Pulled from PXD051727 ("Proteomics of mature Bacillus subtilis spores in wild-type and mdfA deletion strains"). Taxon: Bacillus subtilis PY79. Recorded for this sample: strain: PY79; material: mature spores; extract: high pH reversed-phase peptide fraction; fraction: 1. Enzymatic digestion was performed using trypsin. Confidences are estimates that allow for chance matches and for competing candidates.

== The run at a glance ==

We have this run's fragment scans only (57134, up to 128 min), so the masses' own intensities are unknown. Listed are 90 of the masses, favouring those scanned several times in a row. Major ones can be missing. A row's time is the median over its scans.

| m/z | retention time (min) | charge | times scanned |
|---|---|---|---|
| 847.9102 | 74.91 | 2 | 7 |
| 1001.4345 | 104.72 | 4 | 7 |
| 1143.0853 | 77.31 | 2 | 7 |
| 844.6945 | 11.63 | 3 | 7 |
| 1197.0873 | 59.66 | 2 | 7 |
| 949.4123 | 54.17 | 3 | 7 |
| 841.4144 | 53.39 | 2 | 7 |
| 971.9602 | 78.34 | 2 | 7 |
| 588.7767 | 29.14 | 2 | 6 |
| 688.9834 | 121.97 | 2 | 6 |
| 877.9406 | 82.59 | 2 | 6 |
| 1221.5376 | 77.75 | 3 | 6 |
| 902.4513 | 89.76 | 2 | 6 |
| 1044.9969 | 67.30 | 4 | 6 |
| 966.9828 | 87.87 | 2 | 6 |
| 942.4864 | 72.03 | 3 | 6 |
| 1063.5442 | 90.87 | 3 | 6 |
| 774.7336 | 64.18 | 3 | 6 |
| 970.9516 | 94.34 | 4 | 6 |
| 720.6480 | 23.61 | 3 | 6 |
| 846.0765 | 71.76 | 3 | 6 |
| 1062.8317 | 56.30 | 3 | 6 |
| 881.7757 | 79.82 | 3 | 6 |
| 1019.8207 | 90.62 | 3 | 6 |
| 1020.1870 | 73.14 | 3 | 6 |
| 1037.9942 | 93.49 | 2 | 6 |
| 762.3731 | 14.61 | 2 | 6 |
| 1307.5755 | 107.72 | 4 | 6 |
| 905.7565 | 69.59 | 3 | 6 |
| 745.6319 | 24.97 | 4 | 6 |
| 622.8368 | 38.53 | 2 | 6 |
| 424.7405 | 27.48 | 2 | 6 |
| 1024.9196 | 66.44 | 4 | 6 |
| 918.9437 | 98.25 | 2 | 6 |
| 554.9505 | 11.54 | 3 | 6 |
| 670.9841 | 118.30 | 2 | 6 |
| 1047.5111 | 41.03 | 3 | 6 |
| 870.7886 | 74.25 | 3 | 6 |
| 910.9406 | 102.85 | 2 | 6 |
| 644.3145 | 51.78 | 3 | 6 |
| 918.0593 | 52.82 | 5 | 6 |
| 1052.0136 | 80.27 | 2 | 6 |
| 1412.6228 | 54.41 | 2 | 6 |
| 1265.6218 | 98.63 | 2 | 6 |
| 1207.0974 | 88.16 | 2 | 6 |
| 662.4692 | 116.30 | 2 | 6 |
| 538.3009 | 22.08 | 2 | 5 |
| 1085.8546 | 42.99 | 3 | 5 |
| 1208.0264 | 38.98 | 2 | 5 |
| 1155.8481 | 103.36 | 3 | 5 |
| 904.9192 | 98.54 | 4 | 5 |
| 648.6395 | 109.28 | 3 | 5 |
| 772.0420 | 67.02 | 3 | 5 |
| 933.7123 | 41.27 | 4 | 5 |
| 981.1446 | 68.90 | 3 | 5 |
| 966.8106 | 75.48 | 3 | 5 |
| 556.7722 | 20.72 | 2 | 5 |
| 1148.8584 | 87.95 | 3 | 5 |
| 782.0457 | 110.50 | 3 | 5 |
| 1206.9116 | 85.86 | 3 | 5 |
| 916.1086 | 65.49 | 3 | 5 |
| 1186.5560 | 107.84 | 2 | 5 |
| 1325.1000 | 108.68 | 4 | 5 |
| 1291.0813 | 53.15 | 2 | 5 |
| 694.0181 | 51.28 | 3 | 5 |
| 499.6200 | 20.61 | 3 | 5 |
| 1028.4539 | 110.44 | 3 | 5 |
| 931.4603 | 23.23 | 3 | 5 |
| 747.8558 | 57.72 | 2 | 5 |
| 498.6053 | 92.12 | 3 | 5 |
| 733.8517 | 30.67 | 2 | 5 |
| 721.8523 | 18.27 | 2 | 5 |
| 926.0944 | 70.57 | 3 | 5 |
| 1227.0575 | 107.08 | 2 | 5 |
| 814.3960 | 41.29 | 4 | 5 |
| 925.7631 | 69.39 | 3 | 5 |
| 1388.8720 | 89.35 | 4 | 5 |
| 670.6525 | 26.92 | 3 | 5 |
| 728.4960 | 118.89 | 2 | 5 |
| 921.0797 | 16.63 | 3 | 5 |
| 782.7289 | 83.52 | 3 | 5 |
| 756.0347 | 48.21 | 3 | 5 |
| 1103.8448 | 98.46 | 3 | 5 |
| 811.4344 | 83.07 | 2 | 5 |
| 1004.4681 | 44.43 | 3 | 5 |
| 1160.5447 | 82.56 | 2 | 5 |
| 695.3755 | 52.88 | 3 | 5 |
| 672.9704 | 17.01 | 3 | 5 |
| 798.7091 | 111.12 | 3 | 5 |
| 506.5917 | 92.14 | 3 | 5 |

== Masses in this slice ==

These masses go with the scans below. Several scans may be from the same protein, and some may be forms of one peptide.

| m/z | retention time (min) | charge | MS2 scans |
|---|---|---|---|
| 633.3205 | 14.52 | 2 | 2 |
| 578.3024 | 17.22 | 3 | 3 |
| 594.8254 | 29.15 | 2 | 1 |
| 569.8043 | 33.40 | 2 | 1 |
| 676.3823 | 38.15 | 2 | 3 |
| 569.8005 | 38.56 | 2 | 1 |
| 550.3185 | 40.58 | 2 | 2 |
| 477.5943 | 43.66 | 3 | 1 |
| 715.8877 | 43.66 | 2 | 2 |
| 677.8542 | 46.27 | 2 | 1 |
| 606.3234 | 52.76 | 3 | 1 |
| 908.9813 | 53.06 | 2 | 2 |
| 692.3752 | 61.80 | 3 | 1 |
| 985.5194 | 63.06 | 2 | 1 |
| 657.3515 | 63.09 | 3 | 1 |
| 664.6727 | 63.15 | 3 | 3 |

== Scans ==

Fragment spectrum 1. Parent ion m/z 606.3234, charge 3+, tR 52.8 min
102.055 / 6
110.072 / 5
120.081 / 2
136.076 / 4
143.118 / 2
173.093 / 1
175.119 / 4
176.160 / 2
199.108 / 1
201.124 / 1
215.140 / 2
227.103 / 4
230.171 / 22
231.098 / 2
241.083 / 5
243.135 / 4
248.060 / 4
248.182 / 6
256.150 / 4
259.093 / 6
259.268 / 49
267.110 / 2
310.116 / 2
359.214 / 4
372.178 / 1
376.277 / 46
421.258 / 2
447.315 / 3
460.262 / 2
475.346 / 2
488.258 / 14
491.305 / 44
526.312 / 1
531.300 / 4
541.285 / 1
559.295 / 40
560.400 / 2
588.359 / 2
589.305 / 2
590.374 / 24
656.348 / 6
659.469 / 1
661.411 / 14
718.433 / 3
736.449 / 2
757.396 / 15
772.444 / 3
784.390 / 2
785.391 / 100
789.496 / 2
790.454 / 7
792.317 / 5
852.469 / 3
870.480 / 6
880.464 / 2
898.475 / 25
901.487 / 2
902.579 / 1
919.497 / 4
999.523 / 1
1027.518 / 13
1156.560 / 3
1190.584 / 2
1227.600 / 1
Rank 1: [TMT6plex]-EEAPEIEEAVDK[TMT6plex]
Confidence in the match: 99%
Lower-ranked matches: none in contention
Peak labels: b5 (785.391); y1 (376.277); y2 (491.305); b3 (559.295); b6 (898.475); y3 (590.374); intact tag (230.171); a5 (757.396); b2 (488.258); y4 (661.411); b7 (1027.518); y5 (790.454); b4 (656.348); imm E (102.055); internal EE (259.093); a6 (870.480); internal EE-H2O (241.083); internal EI (243.135); internal PE (227.103); a3 (531.300); b1 (359.214); y6 (919.497); b8 (1156.560); y5-H2O (772.444); a2 (460.262); b6-H2O (880.464); y6-H2O (901.487); internal EI-CO (215.140); internal EE-CO (231.098); b3-H2O (541.285); b9 (1227.600); internal PE-CO (199.108); a7 (999.523); internal EIE (372.178)

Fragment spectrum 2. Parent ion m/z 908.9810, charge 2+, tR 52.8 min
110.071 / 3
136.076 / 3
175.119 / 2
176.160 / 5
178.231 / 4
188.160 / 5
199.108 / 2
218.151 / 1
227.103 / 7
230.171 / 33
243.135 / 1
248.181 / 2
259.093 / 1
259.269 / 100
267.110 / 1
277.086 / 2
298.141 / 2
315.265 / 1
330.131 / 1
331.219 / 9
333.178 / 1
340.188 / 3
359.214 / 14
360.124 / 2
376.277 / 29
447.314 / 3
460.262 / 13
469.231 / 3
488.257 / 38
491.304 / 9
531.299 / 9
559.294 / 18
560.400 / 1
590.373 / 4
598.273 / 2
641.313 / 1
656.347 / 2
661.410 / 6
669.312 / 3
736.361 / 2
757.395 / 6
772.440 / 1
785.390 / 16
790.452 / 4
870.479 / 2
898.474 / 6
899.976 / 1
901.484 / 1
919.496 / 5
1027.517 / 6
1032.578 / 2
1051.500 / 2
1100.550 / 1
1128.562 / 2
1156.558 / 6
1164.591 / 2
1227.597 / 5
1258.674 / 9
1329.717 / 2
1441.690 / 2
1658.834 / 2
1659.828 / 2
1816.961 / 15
Same neutral mass as scan 1, in a different charge state and at about the same time. Shared peaks include scan 1's b8, b9, y1, y2, y3, y4, y5 and y6.
Rank 1: [TMT6plex]-EEAPEIEEAVDK[TMT6plex]
Confidence in the match: 99%
Lower-ranked matches: none in contention
Peak labels: b2 (488.257); intact tag (230.171); y1 (376.277); b3 (559.294); b5 (785.390); parent (1816.961); b1 (359.214); a2 (460.262); a3 (531.299); a1 (331.219); y9 (1258.674); y2 (491.304); internal PE (227.103); b8 (1156.558); y4 (661.410); b7 (1027.517); b6 (898.474); a5 (757.395); y6 (919.496); b9 (1227.597); y5 (790.452); y3 (590.373); internal PEIE (469.231); internal PEI (340.188); internal PEIEEA (669.312); a6 (870.479); y7 (1032.578); y10 (1329.717); a8 (1128.562); b11 (1441.690); internal PEIEE (598.273); internal EAP (298.141); b4 (656.347); internal PE-CO (199.108); internal EI (243.135); internal EE (259.093); internal EEA (330.131); y5-H2O (772.440); y6-H2O (901.484); parent-H2O++ (899.976)

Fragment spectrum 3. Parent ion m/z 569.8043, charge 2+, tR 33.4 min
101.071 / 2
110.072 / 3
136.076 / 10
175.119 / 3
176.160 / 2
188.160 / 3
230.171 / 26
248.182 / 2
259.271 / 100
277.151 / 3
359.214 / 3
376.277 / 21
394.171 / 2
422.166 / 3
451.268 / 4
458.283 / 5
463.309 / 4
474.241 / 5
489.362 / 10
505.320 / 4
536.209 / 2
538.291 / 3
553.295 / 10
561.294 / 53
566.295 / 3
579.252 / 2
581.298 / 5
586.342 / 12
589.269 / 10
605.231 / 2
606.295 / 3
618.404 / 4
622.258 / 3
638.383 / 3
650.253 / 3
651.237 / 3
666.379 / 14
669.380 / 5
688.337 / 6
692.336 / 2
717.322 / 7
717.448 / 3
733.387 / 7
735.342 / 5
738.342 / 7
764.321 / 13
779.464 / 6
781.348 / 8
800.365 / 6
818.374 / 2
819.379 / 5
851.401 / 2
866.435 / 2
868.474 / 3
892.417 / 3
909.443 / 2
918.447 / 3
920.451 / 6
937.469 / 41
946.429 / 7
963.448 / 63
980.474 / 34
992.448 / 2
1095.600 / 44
Rank 1: [TMT6plex]-EVDDYIR
Confidence in the match: 90%
Lower-ranked matches: none in contention
Peak labels: parent-NH3++ (561.294); intact tag (230.171); imm Y (136.076); b4 (688.337); b2 (458.283); y3 (451.268); y1 (175.119); b1 (359.214); y4 (566.295); b5 (851.401)

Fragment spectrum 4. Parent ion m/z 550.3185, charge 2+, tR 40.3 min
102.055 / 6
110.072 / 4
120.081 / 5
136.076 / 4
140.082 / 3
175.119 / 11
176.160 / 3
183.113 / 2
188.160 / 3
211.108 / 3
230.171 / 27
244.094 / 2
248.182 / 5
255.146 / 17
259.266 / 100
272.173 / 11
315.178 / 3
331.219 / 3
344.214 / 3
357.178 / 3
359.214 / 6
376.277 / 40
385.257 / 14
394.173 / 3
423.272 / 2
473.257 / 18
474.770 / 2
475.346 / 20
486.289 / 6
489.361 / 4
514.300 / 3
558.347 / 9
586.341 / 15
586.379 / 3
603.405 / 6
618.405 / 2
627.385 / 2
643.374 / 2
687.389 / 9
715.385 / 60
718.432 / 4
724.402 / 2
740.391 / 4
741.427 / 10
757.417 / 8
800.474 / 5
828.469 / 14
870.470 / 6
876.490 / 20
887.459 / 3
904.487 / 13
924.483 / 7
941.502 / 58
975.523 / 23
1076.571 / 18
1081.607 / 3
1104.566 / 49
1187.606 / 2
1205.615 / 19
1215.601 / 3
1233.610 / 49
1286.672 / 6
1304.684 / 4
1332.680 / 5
Rank 1: [TMT6plex]-ENIEIPR
Confidence in the match: 99%
Lower-ranked matches: none in contention
Peak labels: b4 (715.385); intact tag (230.171); b2 (473.257); y2-NH3 (255.146); b3 (586.341); b5 (828.469); y3 (385.257); y2 (272.173); y1 (175.119); y6 (741.427); a3 (558.347); a4 (687.389); b1 (359.214); imm E (102.055); a5 (800.474); a1 (331.219); y4 (514.300); internal NIE (357.178); y6-NH3 (724.402); y5 (627.385)

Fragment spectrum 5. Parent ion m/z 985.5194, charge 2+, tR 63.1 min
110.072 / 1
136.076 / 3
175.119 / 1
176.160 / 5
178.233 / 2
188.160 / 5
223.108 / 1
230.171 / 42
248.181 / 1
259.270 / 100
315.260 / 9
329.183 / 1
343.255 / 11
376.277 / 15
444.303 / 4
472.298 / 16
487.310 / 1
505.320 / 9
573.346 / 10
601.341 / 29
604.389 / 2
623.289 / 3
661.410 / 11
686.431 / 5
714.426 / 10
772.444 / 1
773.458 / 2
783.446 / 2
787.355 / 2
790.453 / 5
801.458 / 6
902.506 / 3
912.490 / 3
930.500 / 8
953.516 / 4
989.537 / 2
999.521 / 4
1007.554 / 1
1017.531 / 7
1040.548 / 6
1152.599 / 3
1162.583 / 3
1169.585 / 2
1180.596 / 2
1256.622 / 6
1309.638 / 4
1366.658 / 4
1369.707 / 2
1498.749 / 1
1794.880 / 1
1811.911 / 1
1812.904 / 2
Rank 1: [TMT6plex]-LEEISESYEGVEK[TMT6plex]
Confidence in the match: 99%
Lower-ranked matches: none in contention
Peak labels: intact tag (230.171); b3 (601.341); b2 (472.298); y1 (376.277); y4 (661.410); b1 (343.255); a3 (573.346); b4 (714.426); y2 (505.320); a1 (315.260); b6 (930.500); b7 (1017.531); y9 (1256.622); b5 (801.458); y7 (1040.548); a4 (686.431); y5 (790.453); b9 (1309.638); y6 (953.516); b10 (1366.658); a2 (444.303); b7-H2O (999.521); a6 (902.506); a8 (1152.599); imm Y (136.076); b6-H2O (912.490); b8-H2O (1162.583); y3 (604.389); y8 (1169.585); a5 (773.458); b8 (1180.596); b5-H2O (783.446); a7 (989.537); y10 (1369.707); y5-H2O (772.444); y11 (1498.749); y2-H2O (487.310)

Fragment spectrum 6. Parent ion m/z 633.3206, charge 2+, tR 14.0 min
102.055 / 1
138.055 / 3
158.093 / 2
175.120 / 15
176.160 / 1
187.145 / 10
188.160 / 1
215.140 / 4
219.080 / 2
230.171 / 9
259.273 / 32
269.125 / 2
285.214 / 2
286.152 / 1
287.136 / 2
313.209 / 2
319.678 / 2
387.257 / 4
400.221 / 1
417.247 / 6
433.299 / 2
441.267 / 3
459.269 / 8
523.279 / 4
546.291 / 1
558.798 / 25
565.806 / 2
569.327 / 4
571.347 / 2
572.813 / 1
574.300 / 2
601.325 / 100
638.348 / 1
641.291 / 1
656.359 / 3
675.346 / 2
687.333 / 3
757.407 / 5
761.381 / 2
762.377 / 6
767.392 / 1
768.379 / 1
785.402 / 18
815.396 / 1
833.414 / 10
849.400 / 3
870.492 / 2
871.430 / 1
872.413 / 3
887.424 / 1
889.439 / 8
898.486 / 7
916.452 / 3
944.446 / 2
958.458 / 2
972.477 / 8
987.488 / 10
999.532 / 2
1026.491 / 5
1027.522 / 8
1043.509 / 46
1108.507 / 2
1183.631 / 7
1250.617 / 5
Rank 1: [TMT6plex]-M[Oxidation]QQSELER
Confidence in the match: 90%
Lower-ranked matches: none in contention
Peak labels: parent-CH4SO++ (601.325); b5-CH4SO (785.402); y1 (175.120); intact tag (230.171); y7 (889.439); b7-CH4SO (1027.522); b6-CH4SO (898.486); y3 (417.247); b3-CH4SO (569.327); b4-CH4SO (656.359); b5 (849.400); y7-NH3 (872.413); b2-CH4SO (441.267); y6 (761.381); y1-NH3 (158.093); y2-NH3 (287.136); y3-NH3 (400.221); y2-H2O (286.152); y7-H2O (871.430); imm E (102.055); y4 (546.291)

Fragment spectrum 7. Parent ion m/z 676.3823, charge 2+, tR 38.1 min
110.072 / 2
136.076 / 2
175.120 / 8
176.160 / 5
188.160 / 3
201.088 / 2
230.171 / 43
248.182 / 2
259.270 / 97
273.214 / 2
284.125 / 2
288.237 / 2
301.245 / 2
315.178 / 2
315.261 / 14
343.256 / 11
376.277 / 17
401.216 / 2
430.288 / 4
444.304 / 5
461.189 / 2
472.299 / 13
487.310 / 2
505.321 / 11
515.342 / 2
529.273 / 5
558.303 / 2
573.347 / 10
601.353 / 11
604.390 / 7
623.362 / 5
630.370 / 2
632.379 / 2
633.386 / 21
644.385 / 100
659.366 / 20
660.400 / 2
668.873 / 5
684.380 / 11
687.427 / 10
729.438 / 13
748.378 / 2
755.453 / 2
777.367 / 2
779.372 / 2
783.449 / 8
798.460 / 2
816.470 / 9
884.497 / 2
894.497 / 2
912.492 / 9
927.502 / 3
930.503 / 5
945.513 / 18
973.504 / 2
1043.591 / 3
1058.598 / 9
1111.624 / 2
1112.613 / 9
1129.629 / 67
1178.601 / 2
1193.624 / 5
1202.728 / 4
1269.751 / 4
Rank 1: [TMT6plex]-IEEM[Oxidation]VEK[TMT6plex]
Confidence in the match: 90%
Lower-ranked matches: none in contention
Peak labels: parent-CH4SO++ (644.385); intact tag (230.171); y6-CH4SO (945.513); y1 (376.277); a1 (315.261); b2 (472.299); b1 (343.256); y2 (505.321); b4-CH4SO (684.380); y4-CH4SO (687.427); a3 (573.347); b6-CH4SO (912.492); y5-CH4SO (816.470); b5-CH4SO (783.449); y3 (604.390); a2 (444.304); y2-H2O (487.310); b4 (748.378)

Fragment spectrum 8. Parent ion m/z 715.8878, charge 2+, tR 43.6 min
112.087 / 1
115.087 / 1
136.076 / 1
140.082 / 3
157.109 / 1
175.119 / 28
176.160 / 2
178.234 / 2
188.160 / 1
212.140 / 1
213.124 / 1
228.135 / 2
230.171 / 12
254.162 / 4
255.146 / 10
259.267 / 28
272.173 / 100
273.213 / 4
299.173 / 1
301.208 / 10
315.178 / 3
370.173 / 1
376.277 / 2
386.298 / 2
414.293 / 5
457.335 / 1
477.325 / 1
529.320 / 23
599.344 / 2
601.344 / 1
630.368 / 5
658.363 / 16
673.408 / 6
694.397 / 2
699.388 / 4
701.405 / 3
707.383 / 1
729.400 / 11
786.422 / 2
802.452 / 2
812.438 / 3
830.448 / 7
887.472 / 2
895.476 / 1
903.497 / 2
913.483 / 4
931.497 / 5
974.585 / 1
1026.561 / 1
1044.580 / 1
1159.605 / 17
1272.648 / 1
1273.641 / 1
Rank 1: [TMT6plex]-ALDEATTIDPR
Confidence in the match: 99%
Lower-ranked matches: none in contention
Peak labels: y2 (272.173); y1 (175.119); b3 (529.320); b9 (1159.605); b4 (658.363); intact tag (230.171); b5 (729.400); b1 (301.208); y2-NH3 (255.146); b6 (830.448); b7 (931.497); b2 (414.293); a4 (630.368); a1 (273.213); b7-H2O (913.483); y2-H2O (254.162); b6-H2O (812.438); a5 (701.405); a2 (386.298); a7 (903.497); a6 (802.452); b8-H2O (1026.561); imm R-NH3 (112.087); b8 (1044.580); y3-NH3 (370.173); y1-H2O (157.109); parent-NH3++ (707.383)

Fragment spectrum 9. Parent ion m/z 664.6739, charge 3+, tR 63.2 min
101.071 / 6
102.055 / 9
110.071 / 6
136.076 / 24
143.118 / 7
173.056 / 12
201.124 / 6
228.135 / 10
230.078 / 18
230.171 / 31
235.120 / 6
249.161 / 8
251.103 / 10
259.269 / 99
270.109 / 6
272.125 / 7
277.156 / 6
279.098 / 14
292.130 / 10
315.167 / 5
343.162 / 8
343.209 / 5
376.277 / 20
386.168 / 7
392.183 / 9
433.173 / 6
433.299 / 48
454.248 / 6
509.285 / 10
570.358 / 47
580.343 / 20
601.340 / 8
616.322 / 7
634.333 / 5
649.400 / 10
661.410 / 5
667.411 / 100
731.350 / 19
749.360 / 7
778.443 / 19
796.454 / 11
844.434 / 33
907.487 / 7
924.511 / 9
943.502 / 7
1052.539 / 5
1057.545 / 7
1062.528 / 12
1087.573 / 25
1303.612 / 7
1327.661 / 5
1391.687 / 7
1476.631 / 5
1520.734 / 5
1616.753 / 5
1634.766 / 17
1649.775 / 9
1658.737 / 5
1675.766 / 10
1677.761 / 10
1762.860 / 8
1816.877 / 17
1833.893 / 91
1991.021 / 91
Rank 1: [TMT6plex]-LEEISESYEGVEK[TMT6plex] with a sodium ion in place of a proton (+21.982 Da) (unlocalised)
Confidence in the match: 25%
Lower-ranked matches: anything else (75%)
Peak labels: intact tag (230.171); imm Y (136.076); y1 (376.277); y7 (1062.528); imm E (102.055); y12 (1649.775); b3 (601.340); y10 (1391.687); y4 (661.410); y11 (1520.734); b12 (1616.753)

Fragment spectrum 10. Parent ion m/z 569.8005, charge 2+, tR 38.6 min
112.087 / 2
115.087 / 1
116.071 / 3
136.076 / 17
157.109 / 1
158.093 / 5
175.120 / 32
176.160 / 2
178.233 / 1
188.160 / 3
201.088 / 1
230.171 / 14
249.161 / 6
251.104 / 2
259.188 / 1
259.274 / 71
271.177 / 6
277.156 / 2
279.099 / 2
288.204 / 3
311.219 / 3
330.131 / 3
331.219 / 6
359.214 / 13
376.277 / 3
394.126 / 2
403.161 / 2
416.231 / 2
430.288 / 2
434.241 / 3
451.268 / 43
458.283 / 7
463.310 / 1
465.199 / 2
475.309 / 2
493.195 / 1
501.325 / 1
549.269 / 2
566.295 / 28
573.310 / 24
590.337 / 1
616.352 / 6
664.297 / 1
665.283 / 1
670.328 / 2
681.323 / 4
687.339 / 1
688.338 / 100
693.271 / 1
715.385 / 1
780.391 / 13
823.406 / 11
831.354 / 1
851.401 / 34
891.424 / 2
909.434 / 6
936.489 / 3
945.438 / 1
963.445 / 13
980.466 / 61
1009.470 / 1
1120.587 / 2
Same precursor as scan 3, but 5 min later. Shared peaks include that scan's b1, b2, b4, b5, y1, y3 and y4.
Rank 1: [TMT6plex]-EVDDYIR
Confidence in the match: 99%
Lower-ranked matches: none in contention
Peak labels: b4 (688.338); y3 (451.268); b5 (851.401); y1 (175.120); y4 (566.295); b3 (573.310); imm Y (136.076); intact tag (230.171); b1 (359.214); y6 (780.391); a5 (823.406); b2 (458.283); a1 (331.219); y2-NH3 (271.177); internal YI-CO (249.161); y1-NH3 (158.093); y5 (681.323); y3-NH3 (434.241); y2 (288.204); internal VDD (330.131); a2 (430.288); internal DY (279.099); internal DY-CO (251.104); internal DDY (394.126); y4-NH3 (549.269); internal YI (277.156); imm R-NH3 (112.087); b4-H2O (670.328); y5-NH3 (664.297); internal VDDY (493.195); y1-H2O (157.109)

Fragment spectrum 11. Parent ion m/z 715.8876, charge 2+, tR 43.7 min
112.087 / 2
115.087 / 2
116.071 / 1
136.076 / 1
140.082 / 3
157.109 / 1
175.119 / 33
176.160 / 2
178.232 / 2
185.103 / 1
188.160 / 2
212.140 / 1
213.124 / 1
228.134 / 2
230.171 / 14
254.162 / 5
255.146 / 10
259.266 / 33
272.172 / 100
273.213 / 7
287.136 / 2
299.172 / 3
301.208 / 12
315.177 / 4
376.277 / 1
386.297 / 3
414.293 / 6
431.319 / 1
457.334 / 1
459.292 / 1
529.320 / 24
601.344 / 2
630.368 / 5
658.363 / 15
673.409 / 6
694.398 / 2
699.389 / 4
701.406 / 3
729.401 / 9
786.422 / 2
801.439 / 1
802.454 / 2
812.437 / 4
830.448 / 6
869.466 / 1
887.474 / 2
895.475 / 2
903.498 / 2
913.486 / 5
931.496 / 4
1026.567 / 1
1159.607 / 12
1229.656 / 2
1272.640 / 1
The same precursor as scan 8 and at about the same time. Recurring here: scan 8's b3, b4, b5, b6, b7, b9, y1 and y2.
Rank 1: [TMT6plex]-ALDEATTIDPR
Confidence in the match: 99%
Lower-ranked matches: none in contention
Peak labels: y2 (272.172); y1 (175.119); b3 (529.320); b4 (658.363); intact tag (230.171); b9 (1159.607); b1 (301.208); y2-NH3 (255.146); b5 (729.401); a1 (273.213); b2 (414.293); b6 (830.448); b7-H2O (913.486); a4 (630.368); y2-H2O (254.162); b6-H2O (812.437); b7 (931.496); a5 (701.406); a2 (386.297); imm R-NH3 (112.087); a6 (802.454); a7 (903.498); b8-H2O (1026.567); y1-H2O (157.109)

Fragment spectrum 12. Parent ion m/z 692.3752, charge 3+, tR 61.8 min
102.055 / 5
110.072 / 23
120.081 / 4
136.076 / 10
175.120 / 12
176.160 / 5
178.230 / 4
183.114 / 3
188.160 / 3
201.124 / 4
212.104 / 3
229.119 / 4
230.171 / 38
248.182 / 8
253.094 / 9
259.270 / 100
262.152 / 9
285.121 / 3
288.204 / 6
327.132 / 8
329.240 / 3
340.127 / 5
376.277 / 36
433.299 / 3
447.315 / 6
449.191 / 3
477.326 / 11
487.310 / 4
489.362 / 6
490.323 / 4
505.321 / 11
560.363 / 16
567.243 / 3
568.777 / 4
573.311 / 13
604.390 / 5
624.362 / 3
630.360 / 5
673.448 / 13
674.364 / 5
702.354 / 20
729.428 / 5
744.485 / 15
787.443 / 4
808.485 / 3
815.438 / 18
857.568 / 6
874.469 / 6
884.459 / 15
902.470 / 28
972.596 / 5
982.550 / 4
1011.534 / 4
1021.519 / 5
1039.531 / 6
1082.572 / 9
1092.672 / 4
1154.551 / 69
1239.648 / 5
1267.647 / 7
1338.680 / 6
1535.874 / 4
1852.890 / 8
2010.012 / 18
Rank 1: [TMT6plex]-VEN[Deamidated]ELSHDIAIM[Oxidation]TK[TMT6plex]
Confidence in the match: 98%
Lower-ranked matches: none in contention
Peak labels: b8 (1154.551); intact tag (230.171); y1 (376.277); b6 (902.470); imm H (110.072); b4 (702.354); b5 (815.438); y3-CH4SO (560.363); y5-CH4SO (744.485); b6-H2O (884.459); b3 (573.311); y4-CH4SO (673.448); y2 (477.326); b9 (1267.647); b7 (1039.531); b10 (1338.680); y6-CH4SO (857.568); imm E (102.055); a9 (1239.648); b7-H2O (1021.519); y7-CH4SO (972.596); internal SHD (340.127); a7 (1011.534); b8-H2O++ (568.777); a5 (787.443); y3 (624.362); y5 (808.485); b1 (329.240)

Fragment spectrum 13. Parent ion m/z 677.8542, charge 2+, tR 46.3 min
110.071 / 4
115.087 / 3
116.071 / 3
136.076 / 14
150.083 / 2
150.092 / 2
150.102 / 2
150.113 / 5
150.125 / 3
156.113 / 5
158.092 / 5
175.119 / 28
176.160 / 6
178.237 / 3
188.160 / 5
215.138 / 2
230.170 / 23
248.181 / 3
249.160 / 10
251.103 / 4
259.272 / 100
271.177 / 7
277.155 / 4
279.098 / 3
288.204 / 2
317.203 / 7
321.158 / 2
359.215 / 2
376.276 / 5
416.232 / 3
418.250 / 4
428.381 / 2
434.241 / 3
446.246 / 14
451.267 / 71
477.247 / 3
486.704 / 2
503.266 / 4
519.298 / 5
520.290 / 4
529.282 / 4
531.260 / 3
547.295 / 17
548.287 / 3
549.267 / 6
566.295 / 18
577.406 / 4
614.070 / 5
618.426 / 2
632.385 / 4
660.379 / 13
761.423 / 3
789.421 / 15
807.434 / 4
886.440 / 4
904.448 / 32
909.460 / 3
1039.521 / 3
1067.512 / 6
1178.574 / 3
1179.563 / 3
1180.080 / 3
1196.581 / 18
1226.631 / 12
Rank 1: [TMT6plex]-SETLEN[Deamidated]YIR
Confidence in the match: 99%
Lower-ranked matches: none in contention
Peak labels: y3 (451.267); b6 (904.448); y1 (175.119); intact tag (230.170); y4 (566.295); b3 (547.295); b5 (789.421); imm Y (136.076); b2 (446.246); b4 (660.379); internal YI-CO (249.160); b1 (317.203); y2-NH3 (271.177); b7 (1067.512); y4-NH3 (549.267); y1-NH3 (158.092); a3 (519.298); a2 (418.250); b3-H2O (529.282); internal YI (277.155); b6-H2O (886.440); internal N[Deamidated]Y-CO (251.103); a4 (632.385); y3-NH3 (434.241); internal N[Deamidated]Y (279.098); a7 (1039.521); a5 (761.423); y4-H2O (548.287); y2 (288.204); internal TL (215.138)

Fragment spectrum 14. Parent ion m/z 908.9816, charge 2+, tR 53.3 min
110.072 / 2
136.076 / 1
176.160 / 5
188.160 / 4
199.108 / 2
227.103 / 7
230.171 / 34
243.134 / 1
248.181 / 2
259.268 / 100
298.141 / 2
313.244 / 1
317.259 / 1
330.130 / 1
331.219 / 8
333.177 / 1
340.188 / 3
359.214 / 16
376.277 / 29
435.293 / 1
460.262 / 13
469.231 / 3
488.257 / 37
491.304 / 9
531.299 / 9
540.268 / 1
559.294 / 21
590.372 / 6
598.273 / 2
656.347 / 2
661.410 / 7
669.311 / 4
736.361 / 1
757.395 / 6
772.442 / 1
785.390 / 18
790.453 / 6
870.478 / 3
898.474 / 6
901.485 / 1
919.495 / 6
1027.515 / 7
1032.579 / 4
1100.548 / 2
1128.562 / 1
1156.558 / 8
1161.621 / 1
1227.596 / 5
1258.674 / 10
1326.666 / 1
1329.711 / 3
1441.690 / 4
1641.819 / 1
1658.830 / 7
Same neutral mass as scan 1, at another charge. Shared peaks include scan 1's b8, b9, y1, y2, y3, y4, y5 and y6.
Rank 1: [TMT6plex]-EEAPEIEEAVDK[TMT6plex]
Confidence in the match: 99%
Lower-ranked matches: none in contention
Peak labels: b2 (488.257); intact tag (230.171); y1 (376.277); b3 (559.294); b5 (785.390); b1 (359.214); a2 (460.262); y9 (1258.674); a3 (531.299); y2 (491.304); a1 (331.219); b8 (1156.558); b7 (1027.515); y4 (661.410); internal PE (227.103); y5 (790.453); a5 (757.395); y6 (919.495); b6 (898.474); y3 (590.372); b9 (1227.596); y7 (1032.579); internal PEIEEA (669.311); b11 (1441.690); internal PEIE (469.231); internal PEI (340.188); a6 (870.478); y10 (1329.711); b4 (656.347); internal PEIEE (598.273); internal PE-CO (199.108); internal EAP (298.141); internal EI (243.134); b10 (1326.666); y6-H2O (901.485); a8 (1128.562); y8 (1161.621); internal EEA (330.130); y5-H2O (772.442)

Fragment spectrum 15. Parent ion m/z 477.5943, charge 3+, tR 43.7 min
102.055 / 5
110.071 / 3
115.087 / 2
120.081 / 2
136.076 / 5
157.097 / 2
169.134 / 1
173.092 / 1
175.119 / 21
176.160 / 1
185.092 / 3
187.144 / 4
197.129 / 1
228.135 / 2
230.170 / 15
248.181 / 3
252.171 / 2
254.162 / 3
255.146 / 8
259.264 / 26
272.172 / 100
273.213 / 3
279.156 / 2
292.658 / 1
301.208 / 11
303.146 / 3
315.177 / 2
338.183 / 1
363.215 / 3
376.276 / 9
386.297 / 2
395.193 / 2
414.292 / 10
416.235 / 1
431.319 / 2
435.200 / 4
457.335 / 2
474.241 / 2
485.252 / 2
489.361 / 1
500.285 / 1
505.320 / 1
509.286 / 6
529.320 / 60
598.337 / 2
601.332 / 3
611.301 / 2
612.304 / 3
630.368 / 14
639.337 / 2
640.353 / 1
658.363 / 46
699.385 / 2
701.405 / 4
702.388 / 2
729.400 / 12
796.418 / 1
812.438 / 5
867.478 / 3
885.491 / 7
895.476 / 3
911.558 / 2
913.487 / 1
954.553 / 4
Same neutral mass as scan 8, at another charge and at about the same time. The peaks in common include scan 8's b1, b2, b3, b4, b5, y1 and y2.
Rank 1: [TMT6plex]-ALDEATTIDPR
Confidence in the match: 99%
Lower-ranked matches: none in contention
Peak labels: y2 (272.172); b3 (529.320); b4 (658.363); y1 (175.119); intact tag (230.170); a4 (630.368); b5 (729.400); b1 (301.208); b2 (414.292); y2-NH3 (255.146); b6-H2O (812.438); imm E (102.055); a5 (701.405); a1 (273.213); y5 (601.332); y2-H2O (254.162); a2 (386.297); b7-H2O (913.487); y4 (500.285); y5-NH3++ (292.658); b4-H2O (640.353); internal AT (173.092)

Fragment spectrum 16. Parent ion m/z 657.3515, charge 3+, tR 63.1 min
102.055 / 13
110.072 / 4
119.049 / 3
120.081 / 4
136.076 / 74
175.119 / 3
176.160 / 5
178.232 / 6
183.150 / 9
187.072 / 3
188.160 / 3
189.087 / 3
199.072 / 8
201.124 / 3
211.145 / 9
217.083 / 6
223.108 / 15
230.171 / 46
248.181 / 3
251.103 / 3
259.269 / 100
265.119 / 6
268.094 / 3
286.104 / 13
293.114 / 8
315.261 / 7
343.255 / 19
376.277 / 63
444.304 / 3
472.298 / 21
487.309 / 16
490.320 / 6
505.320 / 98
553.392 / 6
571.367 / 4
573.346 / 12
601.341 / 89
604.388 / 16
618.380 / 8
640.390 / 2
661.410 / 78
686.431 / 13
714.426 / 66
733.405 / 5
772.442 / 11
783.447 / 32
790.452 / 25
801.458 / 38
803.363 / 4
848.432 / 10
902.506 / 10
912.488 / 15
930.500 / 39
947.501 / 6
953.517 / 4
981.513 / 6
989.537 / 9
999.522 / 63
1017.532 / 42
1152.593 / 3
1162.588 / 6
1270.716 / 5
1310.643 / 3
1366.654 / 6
Same neutral mass as scan 5, in a different charge state and at about the same time. Shared peaks include that scan's b7, b10, y1, y2, y3, y4, y5 and y6.
Rank 1: [TMT6plex]-LEEISESYEGVEK[TMT6plex]
Confidence in the match: 99%
Lower-ranked matches: none in contention
Peak labels: y2 (505.320); b3 (601.341); y4 (661.410); imm Y (136.076); b4 (714.426); b7-H2O (999.522); y1 (376.277); intact tag (230.171); b7 (1017.532); b6 (930.500); b5 (801.458); b5-H2O (783.447); y5 (790.452); b2 (472.298); b1 (343.255); y3 (604.388); y2-H2O (487.309); b6-H2O (912.488); internal SY-CO (223.108); imm E (102.055); a4 (686.431); a3 (573.346); y5-H2O (772.442); a6 (902.506); a7 (989.537); internal YE (293.114); internal SE-H2O (199.072); a1 (315.261); b8-H2O (1162.588); internal SE (217.083); b10 (1366.654); internal YE-CO (265.119); y6 (953.517); internal SY (251.103); internal EG (187.072); internal SE-CO (189.087); internal IS (201.124); a2 (444.304)

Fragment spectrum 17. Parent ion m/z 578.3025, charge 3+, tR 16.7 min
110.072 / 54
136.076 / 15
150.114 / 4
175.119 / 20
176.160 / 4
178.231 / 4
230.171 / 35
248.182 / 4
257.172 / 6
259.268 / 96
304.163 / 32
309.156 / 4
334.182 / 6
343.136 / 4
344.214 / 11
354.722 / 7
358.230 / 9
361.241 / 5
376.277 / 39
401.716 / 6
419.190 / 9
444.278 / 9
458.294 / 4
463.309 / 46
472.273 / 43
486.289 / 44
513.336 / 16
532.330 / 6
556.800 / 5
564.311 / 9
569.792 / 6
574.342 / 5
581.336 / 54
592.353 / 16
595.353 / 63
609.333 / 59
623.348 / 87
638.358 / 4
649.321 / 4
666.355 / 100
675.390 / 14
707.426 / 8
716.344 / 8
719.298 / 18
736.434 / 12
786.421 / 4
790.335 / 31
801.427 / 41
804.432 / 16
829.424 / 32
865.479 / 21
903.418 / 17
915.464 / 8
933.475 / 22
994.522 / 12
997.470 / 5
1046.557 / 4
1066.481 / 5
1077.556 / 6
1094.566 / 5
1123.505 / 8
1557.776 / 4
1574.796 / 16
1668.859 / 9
Rank 1: [TMT6plex]-QQHIEEM[Oxidation]ESK[TMT6plex]
Confidence in the match: 99%
Lower-ranked matches: none in contention
Peak labels: b3 (623.348); a3 (595.353); imm H (110.072); y2 (463.309); b2 (486.289); y1 (376.277); intact tag (230.171); y6-CH4SO (933.475); b5 (865.479); y3 (592.353); y5-CH4SO (804.432); y4-CH4SO (675.390); b4 (736.434); b6 (994.522); b1 (358.230); b7-CH4SO (1077.556); y3-H2O (574.342); y6 (997.470); a2 (458.294); y7-CH4SO (1046.557)
Likely interfering peptide: [TMT6plex]-NQHGYLAGQDDER [z=3] - y1 (175.119); y2 (304.163); y3 (419.190); b2 (472.273); b3 (609.333); b4 (666.355); y6 (719.298); y7 (790.335); y8 (903.418); y9 (1066.481); y10 (1123.505)

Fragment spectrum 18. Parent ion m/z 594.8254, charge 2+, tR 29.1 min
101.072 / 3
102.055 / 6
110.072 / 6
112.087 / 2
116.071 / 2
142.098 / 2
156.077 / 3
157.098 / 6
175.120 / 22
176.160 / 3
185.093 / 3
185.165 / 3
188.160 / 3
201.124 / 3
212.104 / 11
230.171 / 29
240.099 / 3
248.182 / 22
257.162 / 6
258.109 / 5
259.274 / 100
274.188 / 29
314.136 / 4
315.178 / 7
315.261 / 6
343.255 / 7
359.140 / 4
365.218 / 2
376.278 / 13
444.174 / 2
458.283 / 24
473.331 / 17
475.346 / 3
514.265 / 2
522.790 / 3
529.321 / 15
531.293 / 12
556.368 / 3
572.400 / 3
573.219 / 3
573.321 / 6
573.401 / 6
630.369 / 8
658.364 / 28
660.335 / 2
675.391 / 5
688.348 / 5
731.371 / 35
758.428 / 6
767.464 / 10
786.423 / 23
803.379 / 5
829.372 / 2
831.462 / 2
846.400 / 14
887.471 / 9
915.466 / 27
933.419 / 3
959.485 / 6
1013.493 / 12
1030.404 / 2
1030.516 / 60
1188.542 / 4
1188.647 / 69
Rank 1: [TMT6plex]-IDAEQEVR
Confidence in the match: 99%
Lower-ranked matches: none in contention
Peak labels: parent (1188.647); y6 (731.371); y2 (274.188); intact tag (230.171); b4 (658.364); b6 (915.466); b2 (458.283); b5 (786.423); y1 (175.120); b3 (529.321); y7 (846.400); y4 (531.293); a6 (887.471); a4 (630.369); b1 (343.255); a1 (315.261); a5 (758.428); y2-NH3 (257.162); imm E (102.055); imm Q (101.072); y5 (660.335); y7-NH3 (829.372); internal DAEQ (444.174); y4-NH3 (514.265); imm R-NH3 (112.087)

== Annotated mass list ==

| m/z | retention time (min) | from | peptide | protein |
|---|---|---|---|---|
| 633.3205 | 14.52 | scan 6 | [TMT6plex]-M[Oxidation]QQSELER | rny |
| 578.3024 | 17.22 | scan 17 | [TMT6plex]-QQHIEEM[Oxidation]ESK[TMT6plex] | rny |
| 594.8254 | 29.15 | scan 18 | [TMT6plex]-IDAEQEVR | rny |
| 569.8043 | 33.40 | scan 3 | [TMT6plex]-EVDDYIR | rny |
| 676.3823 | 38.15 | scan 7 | [TMT6plex]-IEEM[Oxidation]VEK[TMT6plex] | rny |
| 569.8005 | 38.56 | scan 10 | [TMT6plex]-EVDDYIR | rny |
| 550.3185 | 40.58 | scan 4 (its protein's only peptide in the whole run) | [TMT6plex]-ENIEIPR | speH (rests on one peptide) |
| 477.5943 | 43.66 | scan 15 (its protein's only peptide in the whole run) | [TMT6plex]-ALDEATTIDPR | hisB (rests on one peptide) |
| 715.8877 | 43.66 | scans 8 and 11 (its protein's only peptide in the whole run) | [TMT6plex]-ALDEATTIDPR | hisB (rests on one peptide) |
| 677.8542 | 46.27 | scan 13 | [TMT6plex]-SETLEN[Deamidated]YIR | rny |
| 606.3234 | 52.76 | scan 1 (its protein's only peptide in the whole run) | [TMT6plex]-EEAPEIEEAVDK[TMT6plex] | pth (rests on one peptide) |
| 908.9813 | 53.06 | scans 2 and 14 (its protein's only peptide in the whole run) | [TMT6plex]-EEAPEIEEAVDK[TMT6plex] | pth (rests on one peptide) |
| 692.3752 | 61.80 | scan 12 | [TMT6plex]-VEN[Deamidated]ELSHDIAIM[Oxidation]TK[TMT6plex] | rny |
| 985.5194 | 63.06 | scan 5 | [TMT6plex]-LEEISESYEGVEK[TMT6plex] | rny |
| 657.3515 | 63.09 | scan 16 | [TMT6plex]-LEEISESYEGVEK[TMT6plex] | rny |
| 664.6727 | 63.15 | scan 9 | [TMT6plex]-LEEISESYEGVEK[TMT6plex] plus a sodium ion in place of a proton (+21.982 Da), site not determined (only a guess) | rny, if the peptide is right |

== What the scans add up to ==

- Scans 3, 5, 6, 7, 10, 12, 13, 16, 17 and 18: 8 peptides of Ribonuclease Y (rny, O31774). These scans cover residues 71-78, 123-132, 139-146, 163-176, 284-290, 294-300, 435-443 and 448-460 of its 520 residues. Scan 9 may belong here too.